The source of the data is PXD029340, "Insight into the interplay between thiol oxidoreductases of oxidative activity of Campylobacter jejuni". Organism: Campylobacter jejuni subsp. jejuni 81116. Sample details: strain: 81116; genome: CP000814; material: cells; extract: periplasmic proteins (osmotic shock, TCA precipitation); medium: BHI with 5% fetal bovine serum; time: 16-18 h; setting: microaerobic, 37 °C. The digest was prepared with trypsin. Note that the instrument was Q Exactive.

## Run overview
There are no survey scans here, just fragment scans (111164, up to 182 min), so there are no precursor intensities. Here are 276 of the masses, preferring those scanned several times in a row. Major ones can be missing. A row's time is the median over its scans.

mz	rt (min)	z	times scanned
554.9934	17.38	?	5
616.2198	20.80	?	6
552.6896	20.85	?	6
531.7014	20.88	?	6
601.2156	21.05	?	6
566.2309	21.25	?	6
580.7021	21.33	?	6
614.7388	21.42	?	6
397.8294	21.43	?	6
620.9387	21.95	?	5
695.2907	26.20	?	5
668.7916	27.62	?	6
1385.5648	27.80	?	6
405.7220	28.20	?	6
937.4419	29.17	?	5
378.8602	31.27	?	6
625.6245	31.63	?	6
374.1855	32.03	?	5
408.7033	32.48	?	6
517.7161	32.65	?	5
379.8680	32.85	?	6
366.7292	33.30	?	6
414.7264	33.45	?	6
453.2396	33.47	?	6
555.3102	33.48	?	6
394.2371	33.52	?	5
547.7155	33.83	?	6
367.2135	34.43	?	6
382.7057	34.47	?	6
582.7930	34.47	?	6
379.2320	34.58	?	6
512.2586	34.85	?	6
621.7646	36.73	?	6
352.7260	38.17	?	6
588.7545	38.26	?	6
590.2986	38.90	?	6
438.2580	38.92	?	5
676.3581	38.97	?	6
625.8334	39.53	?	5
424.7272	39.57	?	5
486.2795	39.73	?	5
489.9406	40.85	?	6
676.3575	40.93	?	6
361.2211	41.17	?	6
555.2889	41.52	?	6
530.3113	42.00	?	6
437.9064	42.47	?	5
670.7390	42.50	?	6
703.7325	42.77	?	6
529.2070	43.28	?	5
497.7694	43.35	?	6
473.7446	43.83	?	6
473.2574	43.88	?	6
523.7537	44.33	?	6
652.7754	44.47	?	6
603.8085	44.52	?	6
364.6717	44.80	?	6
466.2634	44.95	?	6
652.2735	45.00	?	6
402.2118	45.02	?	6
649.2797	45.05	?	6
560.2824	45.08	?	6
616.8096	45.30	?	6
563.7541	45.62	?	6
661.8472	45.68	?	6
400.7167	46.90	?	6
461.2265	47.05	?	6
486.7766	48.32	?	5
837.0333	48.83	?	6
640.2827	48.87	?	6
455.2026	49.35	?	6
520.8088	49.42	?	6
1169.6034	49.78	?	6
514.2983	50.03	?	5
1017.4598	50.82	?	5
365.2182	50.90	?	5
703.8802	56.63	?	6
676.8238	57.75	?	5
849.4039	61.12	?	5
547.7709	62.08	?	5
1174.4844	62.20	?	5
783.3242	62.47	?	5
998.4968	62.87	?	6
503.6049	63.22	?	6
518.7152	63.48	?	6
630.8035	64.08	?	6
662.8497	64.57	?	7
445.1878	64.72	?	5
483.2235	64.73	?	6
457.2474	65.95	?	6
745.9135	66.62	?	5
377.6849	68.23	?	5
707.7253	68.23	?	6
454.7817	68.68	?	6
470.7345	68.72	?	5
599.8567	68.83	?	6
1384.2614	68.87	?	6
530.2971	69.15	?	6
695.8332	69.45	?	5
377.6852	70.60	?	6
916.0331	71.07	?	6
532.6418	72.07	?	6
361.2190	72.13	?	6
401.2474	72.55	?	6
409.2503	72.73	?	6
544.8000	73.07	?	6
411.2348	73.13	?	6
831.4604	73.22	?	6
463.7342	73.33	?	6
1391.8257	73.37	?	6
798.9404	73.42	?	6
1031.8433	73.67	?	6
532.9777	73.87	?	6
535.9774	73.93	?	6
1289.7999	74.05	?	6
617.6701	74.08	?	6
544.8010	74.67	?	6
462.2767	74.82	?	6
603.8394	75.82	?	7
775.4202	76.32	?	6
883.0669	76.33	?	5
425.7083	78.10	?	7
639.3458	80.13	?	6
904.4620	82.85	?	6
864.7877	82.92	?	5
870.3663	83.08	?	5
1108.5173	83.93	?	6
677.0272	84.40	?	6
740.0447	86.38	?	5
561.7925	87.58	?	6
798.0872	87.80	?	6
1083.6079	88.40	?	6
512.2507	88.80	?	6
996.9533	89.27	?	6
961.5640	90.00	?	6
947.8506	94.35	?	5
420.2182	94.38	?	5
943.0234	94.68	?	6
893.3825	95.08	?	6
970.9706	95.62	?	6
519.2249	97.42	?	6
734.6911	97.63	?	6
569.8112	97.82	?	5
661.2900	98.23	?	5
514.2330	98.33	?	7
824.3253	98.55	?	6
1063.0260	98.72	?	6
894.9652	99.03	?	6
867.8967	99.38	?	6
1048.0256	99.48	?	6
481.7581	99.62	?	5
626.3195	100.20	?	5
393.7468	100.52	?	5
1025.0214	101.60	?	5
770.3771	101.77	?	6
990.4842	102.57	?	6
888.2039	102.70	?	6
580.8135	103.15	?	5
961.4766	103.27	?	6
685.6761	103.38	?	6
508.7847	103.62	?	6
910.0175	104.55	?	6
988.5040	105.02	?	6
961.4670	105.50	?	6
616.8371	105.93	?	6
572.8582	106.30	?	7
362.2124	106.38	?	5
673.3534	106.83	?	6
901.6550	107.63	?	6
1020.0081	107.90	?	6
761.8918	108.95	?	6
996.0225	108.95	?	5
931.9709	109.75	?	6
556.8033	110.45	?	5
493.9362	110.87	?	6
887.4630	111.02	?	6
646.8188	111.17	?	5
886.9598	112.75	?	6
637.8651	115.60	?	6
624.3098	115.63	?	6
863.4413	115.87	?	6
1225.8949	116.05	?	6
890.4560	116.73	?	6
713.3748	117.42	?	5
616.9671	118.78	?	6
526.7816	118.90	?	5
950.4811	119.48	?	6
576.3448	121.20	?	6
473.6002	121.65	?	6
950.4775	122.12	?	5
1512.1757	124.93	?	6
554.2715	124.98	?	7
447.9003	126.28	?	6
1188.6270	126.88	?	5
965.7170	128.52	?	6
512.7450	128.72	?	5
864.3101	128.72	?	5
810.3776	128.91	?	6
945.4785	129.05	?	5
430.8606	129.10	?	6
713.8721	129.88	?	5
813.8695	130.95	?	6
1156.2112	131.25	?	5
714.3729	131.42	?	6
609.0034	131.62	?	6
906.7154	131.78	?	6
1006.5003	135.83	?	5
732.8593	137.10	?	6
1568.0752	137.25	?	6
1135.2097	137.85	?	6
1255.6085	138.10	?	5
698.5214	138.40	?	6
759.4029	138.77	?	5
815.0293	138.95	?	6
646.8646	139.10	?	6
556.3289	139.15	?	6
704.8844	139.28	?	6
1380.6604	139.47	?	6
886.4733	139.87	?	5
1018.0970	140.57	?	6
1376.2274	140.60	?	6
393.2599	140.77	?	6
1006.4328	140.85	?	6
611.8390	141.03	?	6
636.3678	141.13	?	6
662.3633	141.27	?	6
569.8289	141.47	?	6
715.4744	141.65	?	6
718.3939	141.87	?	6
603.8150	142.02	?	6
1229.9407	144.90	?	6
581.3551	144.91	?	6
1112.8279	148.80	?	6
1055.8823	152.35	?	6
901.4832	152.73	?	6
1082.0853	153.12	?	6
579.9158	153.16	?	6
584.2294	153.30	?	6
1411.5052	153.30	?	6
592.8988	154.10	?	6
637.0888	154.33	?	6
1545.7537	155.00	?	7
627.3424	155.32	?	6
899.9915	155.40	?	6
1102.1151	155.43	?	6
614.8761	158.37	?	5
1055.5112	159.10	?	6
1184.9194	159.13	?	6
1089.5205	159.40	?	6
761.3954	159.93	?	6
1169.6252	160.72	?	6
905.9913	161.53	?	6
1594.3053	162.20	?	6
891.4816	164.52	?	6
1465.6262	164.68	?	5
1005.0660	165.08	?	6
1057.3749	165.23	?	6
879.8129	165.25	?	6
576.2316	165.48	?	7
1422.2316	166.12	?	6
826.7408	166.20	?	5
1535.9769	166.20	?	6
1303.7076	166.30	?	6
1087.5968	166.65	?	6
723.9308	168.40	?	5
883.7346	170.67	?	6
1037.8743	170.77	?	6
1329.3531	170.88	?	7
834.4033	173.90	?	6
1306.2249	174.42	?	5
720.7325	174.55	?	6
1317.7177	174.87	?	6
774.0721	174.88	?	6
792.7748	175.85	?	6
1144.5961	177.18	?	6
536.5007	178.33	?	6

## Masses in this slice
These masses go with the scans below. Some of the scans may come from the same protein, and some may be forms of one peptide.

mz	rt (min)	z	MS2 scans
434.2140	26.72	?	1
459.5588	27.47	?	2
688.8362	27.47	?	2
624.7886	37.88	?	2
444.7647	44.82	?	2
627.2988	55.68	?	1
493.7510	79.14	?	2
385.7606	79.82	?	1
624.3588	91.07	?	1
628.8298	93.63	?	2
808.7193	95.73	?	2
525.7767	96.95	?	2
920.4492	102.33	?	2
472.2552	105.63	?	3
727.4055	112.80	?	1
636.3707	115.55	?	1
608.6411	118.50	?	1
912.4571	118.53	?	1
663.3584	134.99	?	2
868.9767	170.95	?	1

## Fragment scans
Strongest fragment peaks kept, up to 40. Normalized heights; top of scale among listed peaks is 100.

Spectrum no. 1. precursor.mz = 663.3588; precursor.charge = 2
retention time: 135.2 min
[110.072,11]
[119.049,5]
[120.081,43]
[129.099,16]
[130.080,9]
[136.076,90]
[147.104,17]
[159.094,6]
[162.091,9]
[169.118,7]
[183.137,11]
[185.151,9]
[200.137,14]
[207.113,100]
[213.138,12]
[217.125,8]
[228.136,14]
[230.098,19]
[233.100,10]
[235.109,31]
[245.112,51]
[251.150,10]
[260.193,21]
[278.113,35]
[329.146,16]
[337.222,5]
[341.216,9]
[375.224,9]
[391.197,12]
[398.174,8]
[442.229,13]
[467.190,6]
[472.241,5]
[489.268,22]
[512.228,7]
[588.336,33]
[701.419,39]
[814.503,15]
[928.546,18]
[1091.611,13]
Assignments: 260.193 [y2 +LK] | 375.224 [y3 +D] | 489.268 [y4 +N] | 588.336 [y5 +V] | 701.419 [y6 +I] | 814.503 [y7 +I] | 928.546 [y8 +N] | 1091.611 [y9 +Y] | 235.109 [b2 +SF] | 398.174 [b3 +Y] | 472.241 [y4-NH3] | 207.113 [a2] | 228.136 [int. NI] | 278.113 [int. YN] | 329.146 [int. VND] | 341.216 [int. NII] | 391.197 [int. YNI] | 442.229 [int. IVND] | 120.081 [immonium F] | 136.076 [immonium Y]
Putative peptide: SFYNIIVNDLK
Confidence: very high
Next best: none in contention

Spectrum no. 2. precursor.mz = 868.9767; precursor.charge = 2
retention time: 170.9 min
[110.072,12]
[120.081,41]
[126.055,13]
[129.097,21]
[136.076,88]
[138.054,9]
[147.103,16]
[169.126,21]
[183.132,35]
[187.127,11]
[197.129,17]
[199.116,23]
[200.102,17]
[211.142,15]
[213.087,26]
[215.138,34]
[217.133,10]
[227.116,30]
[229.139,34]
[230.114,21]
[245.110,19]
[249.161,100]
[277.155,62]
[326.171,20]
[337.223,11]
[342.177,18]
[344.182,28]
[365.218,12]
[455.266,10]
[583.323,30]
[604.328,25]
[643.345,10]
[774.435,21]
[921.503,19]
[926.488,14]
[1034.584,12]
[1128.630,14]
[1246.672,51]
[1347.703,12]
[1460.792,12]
Assignments: 604.328 [y5] | 774.435 [y7 +GI] | 921.503 [y8 +F] | 1034.584 [y9 +I] | 1246.672 [y11 +PD] | 1347.703 [y12 +T] | 1460.792 [y13 +L] | 277.155 [b2 +YI] | 249.161 [a2] | 197.129 [int. LT-H2O] | 213.087 [int. PD] | 215.138 [int. LT] | 326.171 [int. PDI] | 643.345 [int. PDIFGI] | 120.081 [immonium F] | 136.076 [immonium Y]
Putative peptide: YILTPDIFGILENTK
Confidence: very high
Next best: none in contention

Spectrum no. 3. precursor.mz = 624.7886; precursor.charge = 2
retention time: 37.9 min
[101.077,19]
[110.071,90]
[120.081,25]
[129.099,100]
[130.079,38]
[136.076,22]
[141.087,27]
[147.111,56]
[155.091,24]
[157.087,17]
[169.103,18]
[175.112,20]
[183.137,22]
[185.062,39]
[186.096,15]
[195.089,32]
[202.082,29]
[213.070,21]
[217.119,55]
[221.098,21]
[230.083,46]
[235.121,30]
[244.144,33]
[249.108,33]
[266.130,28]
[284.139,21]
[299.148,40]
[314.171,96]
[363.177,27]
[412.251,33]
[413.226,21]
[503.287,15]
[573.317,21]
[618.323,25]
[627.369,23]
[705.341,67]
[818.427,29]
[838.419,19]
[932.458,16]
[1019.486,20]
Assignments: 147.111 [y1 +K] | 503.287 [y4 +ENL] | 705.341 [y6 +SD] | 818.427 [y7 +L] | 932.458 [y8 +N] | 1019.486 [y9 +S] | 202.082 [a2]
Putative peptide: DNSNLSDENLK
Confidence: very high
Next best: none in contention

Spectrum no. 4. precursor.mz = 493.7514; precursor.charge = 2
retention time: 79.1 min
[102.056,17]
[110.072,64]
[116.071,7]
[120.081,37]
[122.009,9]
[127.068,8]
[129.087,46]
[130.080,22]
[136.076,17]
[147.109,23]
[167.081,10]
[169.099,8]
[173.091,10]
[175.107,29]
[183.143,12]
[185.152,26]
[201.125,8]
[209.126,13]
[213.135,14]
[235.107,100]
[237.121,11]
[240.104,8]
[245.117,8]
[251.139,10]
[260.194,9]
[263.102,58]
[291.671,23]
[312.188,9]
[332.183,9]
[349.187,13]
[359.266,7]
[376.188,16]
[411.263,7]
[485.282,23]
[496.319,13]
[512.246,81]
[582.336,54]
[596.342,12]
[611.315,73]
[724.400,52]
Assignments: 349.187 [y3 +SSR] | 512.246 [y4 +Y] | 611.315 [y5 +V] | 724.400 [y6 +L] | 263.102 [b2 +DF] | 376.188 [b3 +L] | 235.107 [a2] | 120.081 [immonium F] | 136.076 [immonium Y]
Putative peptide: DFLVYSSR
Confidence: very high
Next best: none in contention

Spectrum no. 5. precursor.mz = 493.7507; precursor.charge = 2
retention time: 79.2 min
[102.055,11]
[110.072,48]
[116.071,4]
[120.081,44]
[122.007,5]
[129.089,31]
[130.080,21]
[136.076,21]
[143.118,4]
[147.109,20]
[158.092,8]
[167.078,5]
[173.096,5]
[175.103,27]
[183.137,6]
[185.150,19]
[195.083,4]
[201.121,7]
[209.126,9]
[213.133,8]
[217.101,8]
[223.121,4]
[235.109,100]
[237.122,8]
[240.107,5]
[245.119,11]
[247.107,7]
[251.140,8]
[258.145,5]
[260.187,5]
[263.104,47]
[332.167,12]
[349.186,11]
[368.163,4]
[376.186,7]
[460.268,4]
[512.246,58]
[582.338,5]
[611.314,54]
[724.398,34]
The same precursor as scan 4 and at about the same time. The peaks in common include that scan's b2, b3, y3, y4, y5 and y6.
Assignments: 349.186 [y3 +SSR] | 512.246 [y4 +Y] | 611.314 [y5 +V] | 724.398 [y6 +L] | 263.104 [b2 +DF] | 376.186 [b3 +L] | 158.092 [y1-NH3] | 235.109 [a2] | 120.081 [immonium F] | 136.076 [immonium Y]
Putative peptide: DFLVYSSR
Confidence: very high
Next best: none in contention

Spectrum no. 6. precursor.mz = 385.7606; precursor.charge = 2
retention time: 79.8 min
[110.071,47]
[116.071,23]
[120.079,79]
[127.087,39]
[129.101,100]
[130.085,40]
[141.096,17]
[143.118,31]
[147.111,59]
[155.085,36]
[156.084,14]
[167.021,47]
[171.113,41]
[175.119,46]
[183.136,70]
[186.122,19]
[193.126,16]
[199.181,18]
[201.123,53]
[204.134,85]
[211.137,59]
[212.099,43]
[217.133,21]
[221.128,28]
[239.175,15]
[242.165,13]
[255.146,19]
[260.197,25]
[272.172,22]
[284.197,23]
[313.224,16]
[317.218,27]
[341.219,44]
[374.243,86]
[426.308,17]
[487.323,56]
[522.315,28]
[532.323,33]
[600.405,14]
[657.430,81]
Assignments: 147.111 [y1 +K] | 204.134 [y2 +G] | 317.218 [y3 +L] | 374.243 [y4 +G] | 487.323 [y5 +I] | 600.405 [y6 +I] | 657.430 [y7 +G] | 171.113 [b2 +IG] | 284.197 [b3 +I] | 129.101 [y1-H2O] | 130.085 [y1-NH3] | 186.122 [y2-H2O] | 143.118 [a2] | 341.219 [int. GIIG]
Putative peptide: IGIIGLGK
Confidence: very high
Next best: none in contention

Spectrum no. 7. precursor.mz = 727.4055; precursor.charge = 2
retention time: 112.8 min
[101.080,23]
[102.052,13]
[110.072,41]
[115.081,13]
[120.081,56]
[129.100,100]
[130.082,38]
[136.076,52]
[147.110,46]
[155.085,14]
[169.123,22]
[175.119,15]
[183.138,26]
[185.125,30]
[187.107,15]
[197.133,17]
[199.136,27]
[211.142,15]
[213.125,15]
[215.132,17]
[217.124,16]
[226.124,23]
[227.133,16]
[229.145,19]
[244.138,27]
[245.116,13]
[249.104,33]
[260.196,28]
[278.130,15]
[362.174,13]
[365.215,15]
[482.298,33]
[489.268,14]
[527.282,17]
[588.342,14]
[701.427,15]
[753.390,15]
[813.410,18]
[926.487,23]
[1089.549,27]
Relative to scan 1, this peptide measures about 128.09 Da heavier. Shared peaks include scan 1's y2, y4, y5 and y6.
Assignments: 260.196 [y2 +LK] | 489.268 [y4 +ND] | 588.342 [y5 +V] | 701.427 [y6 +I] | 753.390 [b6] | 120.081 [immonium F] | 136.076 [immonium Y]
Putative peptide: KSFYNIIVNDLK
Confidence: high
Next best: none in contention

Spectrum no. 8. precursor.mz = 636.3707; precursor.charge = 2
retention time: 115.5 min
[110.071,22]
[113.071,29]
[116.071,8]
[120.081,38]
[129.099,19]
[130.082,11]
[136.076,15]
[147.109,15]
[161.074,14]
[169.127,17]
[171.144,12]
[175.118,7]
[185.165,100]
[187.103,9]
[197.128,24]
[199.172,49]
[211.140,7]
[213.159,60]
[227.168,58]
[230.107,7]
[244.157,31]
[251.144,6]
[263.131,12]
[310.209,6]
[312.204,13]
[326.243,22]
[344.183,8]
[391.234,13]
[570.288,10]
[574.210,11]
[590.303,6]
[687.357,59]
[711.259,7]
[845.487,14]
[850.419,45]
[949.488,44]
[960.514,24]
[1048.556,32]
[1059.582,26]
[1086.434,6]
Assignments: 391.234 [y3 +FPK] | 845.487 [y8] | 960.514 [y9 +D] | 1059.582 [y10 +V] | 213.159 [b2 +VI] | 185.165 [a2] | 120.081 [immonium F]
Putative peptide: VIVDGGLNLFPK
Confidence: high
Next best: none in contention

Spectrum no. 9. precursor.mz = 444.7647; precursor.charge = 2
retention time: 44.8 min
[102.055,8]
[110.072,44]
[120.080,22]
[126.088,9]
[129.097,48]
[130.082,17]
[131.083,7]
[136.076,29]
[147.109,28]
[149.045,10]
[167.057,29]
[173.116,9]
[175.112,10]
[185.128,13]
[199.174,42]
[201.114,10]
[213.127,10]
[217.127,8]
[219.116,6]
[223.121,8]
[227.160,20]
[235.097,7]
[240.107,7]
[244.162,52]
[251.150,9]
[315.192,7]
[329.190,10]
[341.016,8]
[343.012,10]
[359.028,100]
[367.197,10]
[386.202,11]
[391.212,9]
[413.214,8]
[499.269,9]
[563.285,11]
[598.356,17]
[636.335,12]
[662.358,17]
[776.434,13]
Assignments: 244.162 [y2 +PK] | 563.285 [y5 +TM(ox)A] | 662.358 [y6 +V] | 598.356 [y6-CH4SO]
Putative peptide: LLVTM(ox)APK
Confidence: low
Next best: none in contention

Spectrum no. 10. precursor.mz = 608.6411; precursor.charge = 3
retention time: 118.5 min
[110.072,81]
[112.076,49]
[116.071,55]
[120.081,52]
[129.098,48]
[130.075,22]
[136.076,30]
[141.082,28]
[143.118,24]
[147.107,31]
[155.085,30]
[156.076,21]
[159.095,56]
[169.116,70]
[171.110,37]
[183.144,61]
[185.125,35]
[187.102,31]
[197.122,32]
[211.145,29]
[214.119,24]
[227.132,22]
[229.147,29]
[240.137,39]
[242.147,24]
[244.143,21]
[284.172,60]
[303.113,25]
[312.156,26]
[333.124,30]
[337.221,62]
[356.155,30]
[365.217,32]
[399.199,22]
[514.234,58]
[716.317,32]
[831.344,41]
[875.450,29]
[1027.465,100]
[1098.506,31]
Assignments: 284.172 [y2 +HK] | 399.199 [y3 +D] | 716.317 [y5 +WM] | 831.344 [y6 +D] | 1027.465 [y8 +PV] | 514.234 [y8++] | 1098.506 [y9 +A] | 240.137 [b3-H2O] | 312.156 [int. PVD] | 110.072 [immonium H]
Putative peptide: ASVNALGLAPVDWMDHK
Confidence: high
Next best: none in contention

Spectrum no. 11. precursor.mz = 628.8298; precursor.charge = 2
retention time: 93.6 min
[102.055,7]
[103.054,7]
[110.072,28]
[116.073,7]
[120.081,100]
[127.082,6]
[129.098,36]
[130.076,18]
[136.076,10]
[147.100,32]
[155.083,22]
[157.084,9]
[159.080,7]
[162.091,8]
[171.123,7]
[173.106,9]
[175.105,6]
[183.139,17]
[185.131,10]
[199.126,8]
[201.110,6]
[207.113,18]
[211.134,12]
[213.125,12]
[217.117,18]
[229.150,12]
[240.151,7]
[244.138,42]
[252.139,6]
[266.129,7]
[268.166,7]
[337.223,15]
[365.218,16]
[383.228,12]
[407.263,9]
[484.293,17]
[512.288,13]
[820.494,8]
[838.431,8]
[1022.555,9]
Assignments: 407.263 [y3 +FIK] | 820.494 [y8] | 1022.555 [y10 +SD] | 207.113 [a2] | 120.081 [immonium F]
Putative peptide: FSSDGGSIVFIK
Confidence: high
Next best: none in contention

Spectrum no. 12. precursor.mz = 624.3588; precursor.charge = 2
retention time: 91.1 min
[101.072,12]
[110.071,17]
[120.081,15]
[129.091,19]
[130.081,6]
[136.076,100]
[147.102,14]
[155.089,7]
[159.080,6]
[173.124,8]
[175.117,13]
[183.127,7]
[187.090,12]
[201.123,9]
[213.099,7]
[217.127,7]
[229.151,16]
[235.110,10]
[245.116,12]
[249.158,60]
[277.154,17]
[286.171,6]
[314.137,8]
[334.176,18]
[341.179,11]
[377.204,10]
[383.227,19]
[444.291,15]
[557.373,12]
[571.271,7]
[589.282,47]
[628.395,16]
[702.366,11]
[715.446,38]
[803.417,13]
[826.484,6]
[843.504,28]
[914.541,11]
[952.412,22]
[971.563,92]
Assignments: 175.117 [y1 +R] | 444.291 [y4 +GVI] | 557.373 [y5 +L] | 715.446 [y7 +SA] | 843.504 [y8 +Q] | 914.541 [y9 +A] | 971.563 [y10 +G] | 277.154 [b2 +YL] | 334.176 [b3 +G] | 826.484 [y8-NH3] | 249.158 [a2] | 101.072 [immonium Q] | 136.076 [immonium Y]
Putative peptide: YLGAQSALGVIR
Confidence: very high
Next best: none in contention

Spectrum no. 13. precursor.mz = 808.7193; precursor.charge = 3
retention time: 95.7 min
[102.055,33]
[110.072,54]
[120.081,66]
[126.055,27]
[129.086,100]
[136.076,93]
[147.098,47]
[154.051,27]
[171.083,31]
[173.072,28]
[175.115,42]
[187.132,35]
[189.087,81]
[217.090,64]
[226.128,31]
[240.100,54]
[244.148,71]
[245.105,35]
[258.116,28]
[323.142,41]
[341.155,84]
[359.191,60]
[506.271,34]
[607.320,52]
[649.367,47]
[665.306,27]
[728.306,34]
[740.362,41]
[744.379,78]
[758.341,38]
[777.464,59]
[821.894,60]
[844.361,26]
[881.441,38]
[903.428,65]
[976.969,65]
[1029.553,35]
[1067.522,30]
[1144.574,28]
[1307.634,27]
Assignments: 649.367 [y5] | 777.464 [y6 +K] | 1029.553 [y8 +HD] | 1144.574 [y9 +D] | 1307.634 [y10 +Y] | 740.362 [y12++ +TA] | 821.894 [y13++ +Y] | 903.428 [y14++ +Y] | 976.969 [y15++ +F] | 506.271 [y8-H2O++] | 240.100 [b2-H2O] | 102.055 [a1] | 110.072 [immonium H] | 120.081 [immonium F] | 136.076 [immonium Y]
Putative peptide: EQTLFYYTAYDHDKPTLYR
Confidence: very high
Next best: none in contention

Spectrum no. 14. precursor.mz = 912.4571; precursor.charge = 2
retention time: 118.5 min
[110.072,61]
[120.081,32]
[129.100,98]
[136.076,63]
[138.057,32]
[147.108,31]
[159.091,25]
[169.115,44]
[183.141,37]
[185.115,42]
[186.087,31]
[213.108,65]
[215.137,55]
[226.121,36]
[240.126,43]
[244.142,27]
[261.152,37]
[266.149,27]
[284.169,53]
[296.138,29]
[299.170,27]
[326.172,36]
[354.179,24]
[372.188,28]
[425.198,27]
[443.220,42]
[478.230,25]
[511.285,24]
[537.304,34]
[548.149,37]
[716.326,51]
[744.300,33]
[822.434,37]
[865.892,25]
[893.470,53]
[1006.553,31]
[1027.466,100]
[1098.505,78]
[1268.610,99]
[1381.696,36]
Same neutral mass as scan 10, in a different charge state and at about the same time. The peaks in common include that scan's y2, y8 and y9.
Assignments: 284.169 [y2 +HK] | 1027.466 [y8] | 1098.505 [y9 +A] | 1268.610 [y11 +GL] | 1381.696 [y12 +L] | 372.188 [b4] | 443.220 [b5 +A] | 354.179 [b4-H2O] | 299.170 [int. NAL] | 744.300 [int. PVDWMD] | 110.072 [immonium H] | 159.091 [immonium W]
Putative peptide: ASVNALGLAPVDWMDHK
Confidence: high
Next best: none in contention

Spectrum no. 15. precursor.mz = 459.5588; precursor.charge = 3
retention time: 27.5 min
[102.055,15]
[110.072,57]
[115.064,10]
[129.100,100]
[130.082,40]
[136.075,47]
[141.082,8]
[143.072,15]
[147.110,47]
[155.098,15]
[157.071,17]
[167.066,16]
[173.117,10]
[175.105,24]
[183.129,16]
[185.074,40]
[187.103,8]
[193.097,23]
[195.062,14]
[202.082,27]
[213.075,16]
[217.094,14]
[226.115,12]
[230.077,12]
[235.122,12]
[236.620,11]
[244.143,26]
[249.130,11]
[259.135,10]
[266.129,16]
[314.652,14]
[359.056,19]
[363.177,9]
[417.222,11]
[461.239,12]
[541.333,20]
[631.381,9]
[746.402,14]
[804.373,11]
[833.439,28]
Relative to scan 3, this peptide measures about 128.09 Da heavier. The peaks in common include that scan's y1. Shifted by that mass: that scan's y4 to 631.381 (y5 here), y6 to 833.439 (y7 here).
Assignments: 147.110 [y1 +K] | 631.381 [y5] | 746.402 [y6 +D] | 833.439 [y7 +S] | 417.222 [y7++] | 230.077 [b2 +DN] | 202.082 [a2] | 102.055 [immonium E]
Putative peptide: DNSNLSDENLKK
Confidence: high
Next best: none in contention

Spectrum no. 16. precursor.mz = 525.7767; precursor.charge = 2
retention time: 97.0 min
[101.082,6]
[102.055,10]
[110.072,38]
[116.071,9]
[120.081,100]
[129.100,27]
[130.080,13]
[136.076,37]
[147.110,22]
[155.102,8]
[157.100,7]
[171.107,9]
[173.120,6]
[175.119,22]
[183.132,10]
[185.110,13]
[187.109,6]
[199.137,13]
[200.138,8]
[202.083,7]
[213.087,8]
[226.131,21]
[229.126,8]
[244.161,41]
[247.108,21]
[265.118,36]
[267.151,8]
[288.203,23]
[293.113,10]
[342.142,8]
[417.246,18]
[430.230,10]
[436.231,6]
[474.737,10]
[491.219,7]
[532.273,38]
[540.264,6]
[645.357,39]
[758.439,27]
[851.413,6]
Assignments: 175.119 [y1 +R] | 288.203 [y2 +I] | 417.246 [y3 +E] | 532.273 [y4 +D] | 645.357 [y5 +L] | 758.439 [y6 +L] | 293.113 [b2 +EY] | 102.055 [a1] | 265.118 [a2] | 136.076 [immonium Y]
Putative peptide: EYLLDEIR
Confidence: very high
Next best: none in contention

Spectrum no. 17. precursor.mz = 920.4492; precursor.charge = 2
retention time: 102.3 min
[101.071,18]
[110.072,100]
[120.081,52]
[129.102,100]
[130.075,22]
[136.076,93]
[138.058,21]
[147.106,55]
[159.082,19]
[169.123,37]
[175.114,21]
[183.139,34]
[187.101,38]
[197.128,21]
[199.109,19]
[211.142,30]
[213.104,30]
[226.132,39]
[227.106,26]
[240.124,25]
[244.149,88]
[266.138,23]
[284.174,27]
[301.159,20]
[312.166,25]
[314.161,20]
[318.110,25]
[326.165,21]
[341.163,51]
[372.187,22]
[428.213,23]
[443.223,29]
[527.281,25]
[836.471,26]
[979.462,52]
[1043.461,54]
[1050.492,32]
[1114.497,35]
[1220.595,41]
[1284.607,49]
Compared with scan 10, the neutral mass is about 15.98 Da heavier. Shared peaks include scan 10's y2. Shifted by that mass: that scan's y8 to 1043.461, y9 to 1114.497.
Assignments: 284.174 [y2 +HK] | 1043.461 [y8] | 1114.497 [y9 +A] | 1284.607 [y11 +GL] | 372.187 [b4] | 443.223 [b5 +A] | 129.102 [y1-H2O] | 979.462 [y8-CH4SO] | 110.072 [immonium H]
Putative peptide: ASVNALGLAPVDWM(ox)DHK
Confidence: high
Next best: none in contention

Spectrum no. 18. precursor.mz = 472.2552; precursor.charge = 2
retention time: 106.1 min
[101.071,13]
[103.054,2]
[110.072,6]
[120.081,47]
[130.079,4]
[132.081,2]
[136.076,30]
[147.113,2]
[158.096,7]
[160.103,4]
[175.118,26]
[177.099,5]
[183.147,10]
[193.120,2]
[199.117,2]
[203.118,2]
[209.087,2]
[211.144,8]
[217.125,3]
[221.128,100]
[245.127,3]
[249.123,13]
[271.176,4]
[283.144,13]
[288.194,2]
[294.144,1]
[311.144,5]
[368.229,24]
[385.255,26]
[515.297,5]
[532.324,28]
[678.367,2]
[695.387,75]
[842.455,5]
Assignments: 175.118 [y1 +R] | 385.255 [y3 +PL] | 532.324 [y4 +F] | 695.387 [y5 +Y] | 842.455 [y6 +F] | 249.123 [b2 +TF] | 271.176 [y2-NH3] | 368.229 [y3-NH3] | 515.297 [y4-NH3] | 678.367 [y5-NH3] | 221.128 [a2] | 183.147 [int. PL-CO] | 211.144 [int. PL] | 245.127 [int. FP] | 120.081 [immonium F] | 136.076 [immonium Y]
Putative peptide: TFYFPLR
Confidence: very high
Next best: none in contention

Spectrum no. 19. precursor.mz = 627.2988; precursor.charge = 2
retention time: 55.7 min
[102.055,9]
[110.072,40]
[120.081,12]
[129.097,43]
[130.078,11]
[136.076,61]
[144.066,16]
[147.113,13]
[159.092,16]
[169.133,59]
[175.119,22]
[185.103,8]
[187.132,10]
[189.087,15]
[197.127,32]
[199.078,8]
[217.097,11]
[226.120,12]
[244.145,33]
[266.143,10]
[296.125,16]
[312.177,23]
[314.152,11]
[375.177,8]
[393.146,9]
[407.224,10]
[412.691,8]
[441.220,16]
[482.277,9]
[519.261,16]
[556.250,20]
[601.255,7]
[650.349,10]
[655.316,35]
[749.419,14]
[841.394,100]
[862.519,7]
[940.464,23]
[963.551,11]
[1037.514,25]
Assignments: 175.119 [y1 +R] | 312.177 [y2 +H] | 441.220 [y3 +E] | 556.250 [y4 +D] | 655.316 [y5 +V] | 841.394 [y6 +W] | 940.464 [y7 +V] | 1037.514 [y8 +P] | 519.261 [y8++] | 412.691 [y6-NH3++] | 296.125 [b3-H2O] | 189.087 [a2] | 169.133 [int. PV-CO] | 197.127 [int. PV] | 482.277 [int. PVWV] | 102.055 [immonium E] | 110.072 [immonium H] | 159.092 [immonium W]
Putative peptide: DTPVWVDEHR
Confidence: very high
Next best: none in contention

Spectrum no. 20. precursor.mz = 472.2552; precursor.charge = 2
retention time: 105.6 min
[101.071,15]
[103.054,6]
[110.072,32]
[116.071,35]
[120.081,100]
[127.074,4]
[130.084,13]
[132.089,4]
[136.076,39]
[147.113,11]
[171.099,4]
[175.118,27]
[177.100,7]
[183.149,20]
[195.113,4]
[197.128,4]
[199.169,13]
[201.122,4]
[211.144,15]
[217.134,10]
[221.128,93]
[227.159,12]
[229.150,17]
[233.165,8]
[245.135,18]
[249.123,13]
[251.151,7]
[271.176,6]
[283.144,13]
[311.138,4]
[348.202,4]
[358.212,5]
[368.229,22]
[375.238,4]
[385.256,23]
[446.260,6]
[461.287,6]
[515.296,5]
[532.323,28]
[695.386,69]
The same precursor as scan 18. The peaks in common include scan 18's b2, y1, y3, y4 and y5.
Assignments: 175.118 [y1 +R] | 385.256 [y3 +PL] | 532.323 [y4 +F] | 695.386 [y5 +Y] | 249.123 [b2 +TF] | 271.176 [y2-NH3] | 368.229 [y3-NH3] | 515.296 [y4-NH3] | 221.128 [a2] | 183.149 [int. PL-CO] | 211.144 [int. PL] | 283.144 [int. FY-CO] | 311.138 [int. FY] | 358.212 [int. FPL] | 120.081 [immonium F] | 136.076 [immonium Y]
Putative peptide: TFYFPLR
Confidence: high
Next best: none in contention

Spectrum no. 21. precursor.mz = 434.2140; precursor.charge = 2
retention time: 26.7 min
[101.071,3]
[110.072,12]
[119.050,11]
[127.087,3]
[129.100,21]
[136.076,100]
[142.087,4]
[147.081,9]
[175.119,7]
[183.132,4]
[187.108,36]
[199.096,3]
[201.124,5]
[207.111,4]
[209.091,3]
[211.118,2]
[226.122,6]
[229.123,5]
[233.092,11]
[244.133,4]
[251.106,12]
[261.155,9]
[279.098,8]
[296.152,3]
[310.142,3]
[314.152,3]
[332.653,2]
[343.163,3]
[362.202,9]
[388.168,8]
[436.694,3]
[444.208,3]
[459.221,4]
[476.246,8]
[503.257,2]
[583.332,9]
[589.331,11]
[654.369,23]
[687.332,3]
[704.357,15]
Assignments: 261.155 [y2 +NK] | 362.202 [y3 +T] | 476.246 [y4 +N] | 589.331 [y5 +L] | 704.357 [y6 +D] | 279.098 [b2 +YD] | 459.221 [y4-NH3] | 687.332 [y6-NH3] | 251.106 [a2] | 136.076 [immonium Y]
Putative peptide: YDLNTNK
Confidence: very high
Next best: none in contention
Likely interfering peptide: DVAGTLHR [z=2] - 175.119 [y1] | 343.163 [b4] | 444.208 [b5] | 583.332 [y5] | 654.369 [y6]

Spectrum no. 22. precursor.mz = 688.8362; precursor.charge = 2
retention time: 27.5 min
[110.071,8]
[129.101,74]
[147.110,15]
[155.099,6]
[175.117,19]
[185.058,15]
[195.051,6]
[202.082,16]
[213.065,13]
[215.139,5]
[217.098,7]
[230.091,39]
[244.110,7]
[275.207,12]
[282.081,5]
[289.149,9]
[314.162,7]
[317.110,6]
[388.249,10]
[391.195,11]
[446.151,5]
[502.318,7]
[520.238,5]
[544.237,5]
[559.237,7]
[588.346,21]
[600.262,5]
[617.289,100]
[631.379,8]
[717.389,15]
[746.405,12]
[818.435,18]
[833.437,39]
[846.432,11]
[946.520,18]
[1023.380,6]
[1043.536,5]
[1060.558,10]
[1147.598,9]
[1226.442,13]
The same neutral mass as scan 15, in a different charge state and at about the same time. Recurring here: scan 15's y1, y5, y6 and y7.
Assignments: 147.110 [y1 +K] | 275.207 [y2 +K] | 631.379 [y5 +ENL] | 746.405 [y6 +D] | 833.437 [y7 +S] | 946.520 [y8 +L] | 1060.558 [y9 +N] | 1147.598 [y10 +S] | 317.110 [b3 +DNS] | 544.237 [b5 +NL] | 129.101 [y1-H2O] | 1043.536 [y9-NH3] | 202.082 [a2] | 446.151 [int. SDEN]
Putative peptide: DNSNLSDENLKK
Confidence: very high
Next best: none in contention

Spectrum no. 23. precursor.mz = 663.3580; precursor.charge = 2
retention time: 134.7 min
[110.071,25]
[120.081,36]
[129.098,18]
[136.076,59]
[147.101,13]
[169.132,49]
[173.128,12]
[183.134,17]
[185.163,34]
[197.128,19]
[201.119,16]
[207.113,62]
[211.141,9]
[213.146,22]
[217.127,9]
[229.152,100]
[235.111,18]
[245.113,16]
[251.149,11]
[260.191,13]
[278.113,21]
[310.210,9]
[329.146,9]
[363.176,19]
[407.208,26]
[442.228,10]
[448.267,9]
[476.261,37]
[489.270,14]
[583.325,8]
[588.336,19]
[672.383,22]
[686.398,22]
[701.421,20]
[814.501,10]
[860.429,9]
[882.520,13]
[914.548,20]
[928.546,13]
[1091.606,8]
Same precursor as scan 1. The peaks in common include that scan's b2, y4, y5, y6, y7, y8 and y9.
Assignments: 489.270 [y4] | 588.336 [y5 +V] | 701.421 [y6 +I] | 814.501 [y7 +I] | 928.546 [y8 +N] | 1091.606 [y9 +Y] | 235.111 [b2 +SF] | 207.113 [a2] | 329.146 [int. VND] | 442.228 [int. IVND] | 120.081 [immonium F] | 136.076 [immonium Y]
Putative peptide: SFYNIIVNDLK
Confidence: very high
Next best: none in contention

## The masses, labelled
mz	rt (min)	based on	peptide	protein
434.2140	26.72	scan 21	YDLNTNK	tolB
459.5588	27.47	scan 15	DNSNLSDENLKK	tolB
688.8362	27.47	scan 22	DNSNLSDENLKK	tolB
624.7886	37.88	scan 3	DNSNLSDENLK	tolB
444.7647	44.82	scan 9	LLVTM(ox)APK (uncertain)	tolB, if the peptide is right
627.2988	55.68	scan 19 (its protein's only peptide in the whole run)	DTPVWVDEHR	4Fe-4S dicluster domain-containing protein (A0A5Y9CRL0) (rests on one peptide)
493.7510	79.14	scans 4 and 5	DFLVYSSR	tolB
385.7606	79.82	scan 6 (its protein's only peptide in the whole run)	IGIIGLGK	Oxidoreductase (A0A2U0QSN5) (rests on one peptide)
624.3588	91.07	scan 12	YLGAQSALGVIR	tolB
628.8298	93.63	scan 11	FSSDGGSIVFIK	tolB
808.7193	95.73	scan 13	EQTLFYYTAYDHDKPTLYR	tolB
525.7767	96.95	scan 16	EYLLDEIR	galU
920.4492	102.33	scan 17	ASVNALGLAPVDWM(ox)DHK	tolB
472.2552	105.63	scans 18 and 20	TFYFPLR	tolB
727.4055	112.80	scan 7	KSFYNIIVNDLK	tolB
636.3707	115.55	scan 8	VIVDGGLNLFPK	tolB
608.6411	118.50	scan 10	ASVNALGLAPVDWMDHK	tolB
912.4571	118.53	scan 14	ASVNALGLAPVDWMDHK	tolB
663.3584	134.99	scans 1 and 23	SFYNIIVNDLK	tolB
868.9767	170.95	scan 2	YILTPDIFGILENTK	galU

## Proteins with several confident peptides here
- Scans 1, 3, 4, 5, 7, 8, 10, 11, 12, 13, 14, 15, 17, 18, 20, 21, 22 and 23: 12 peptides of Tol-Pal system protein TolB (tolB, Q9PJ14). These scans cover residues 38-60, 126-142, 168-179, 184-209, 317-324, 358-381 and 387-393 of its 402 residues. Scan 9 may belong here too.
- Scans 2 and 16: 2 peptides of UTP--glucose-1-phosphate uridylyltransferase (galU, A0A5T1DLZ7). These scans cover residues 82-89 and 207-221 of its 274 residues.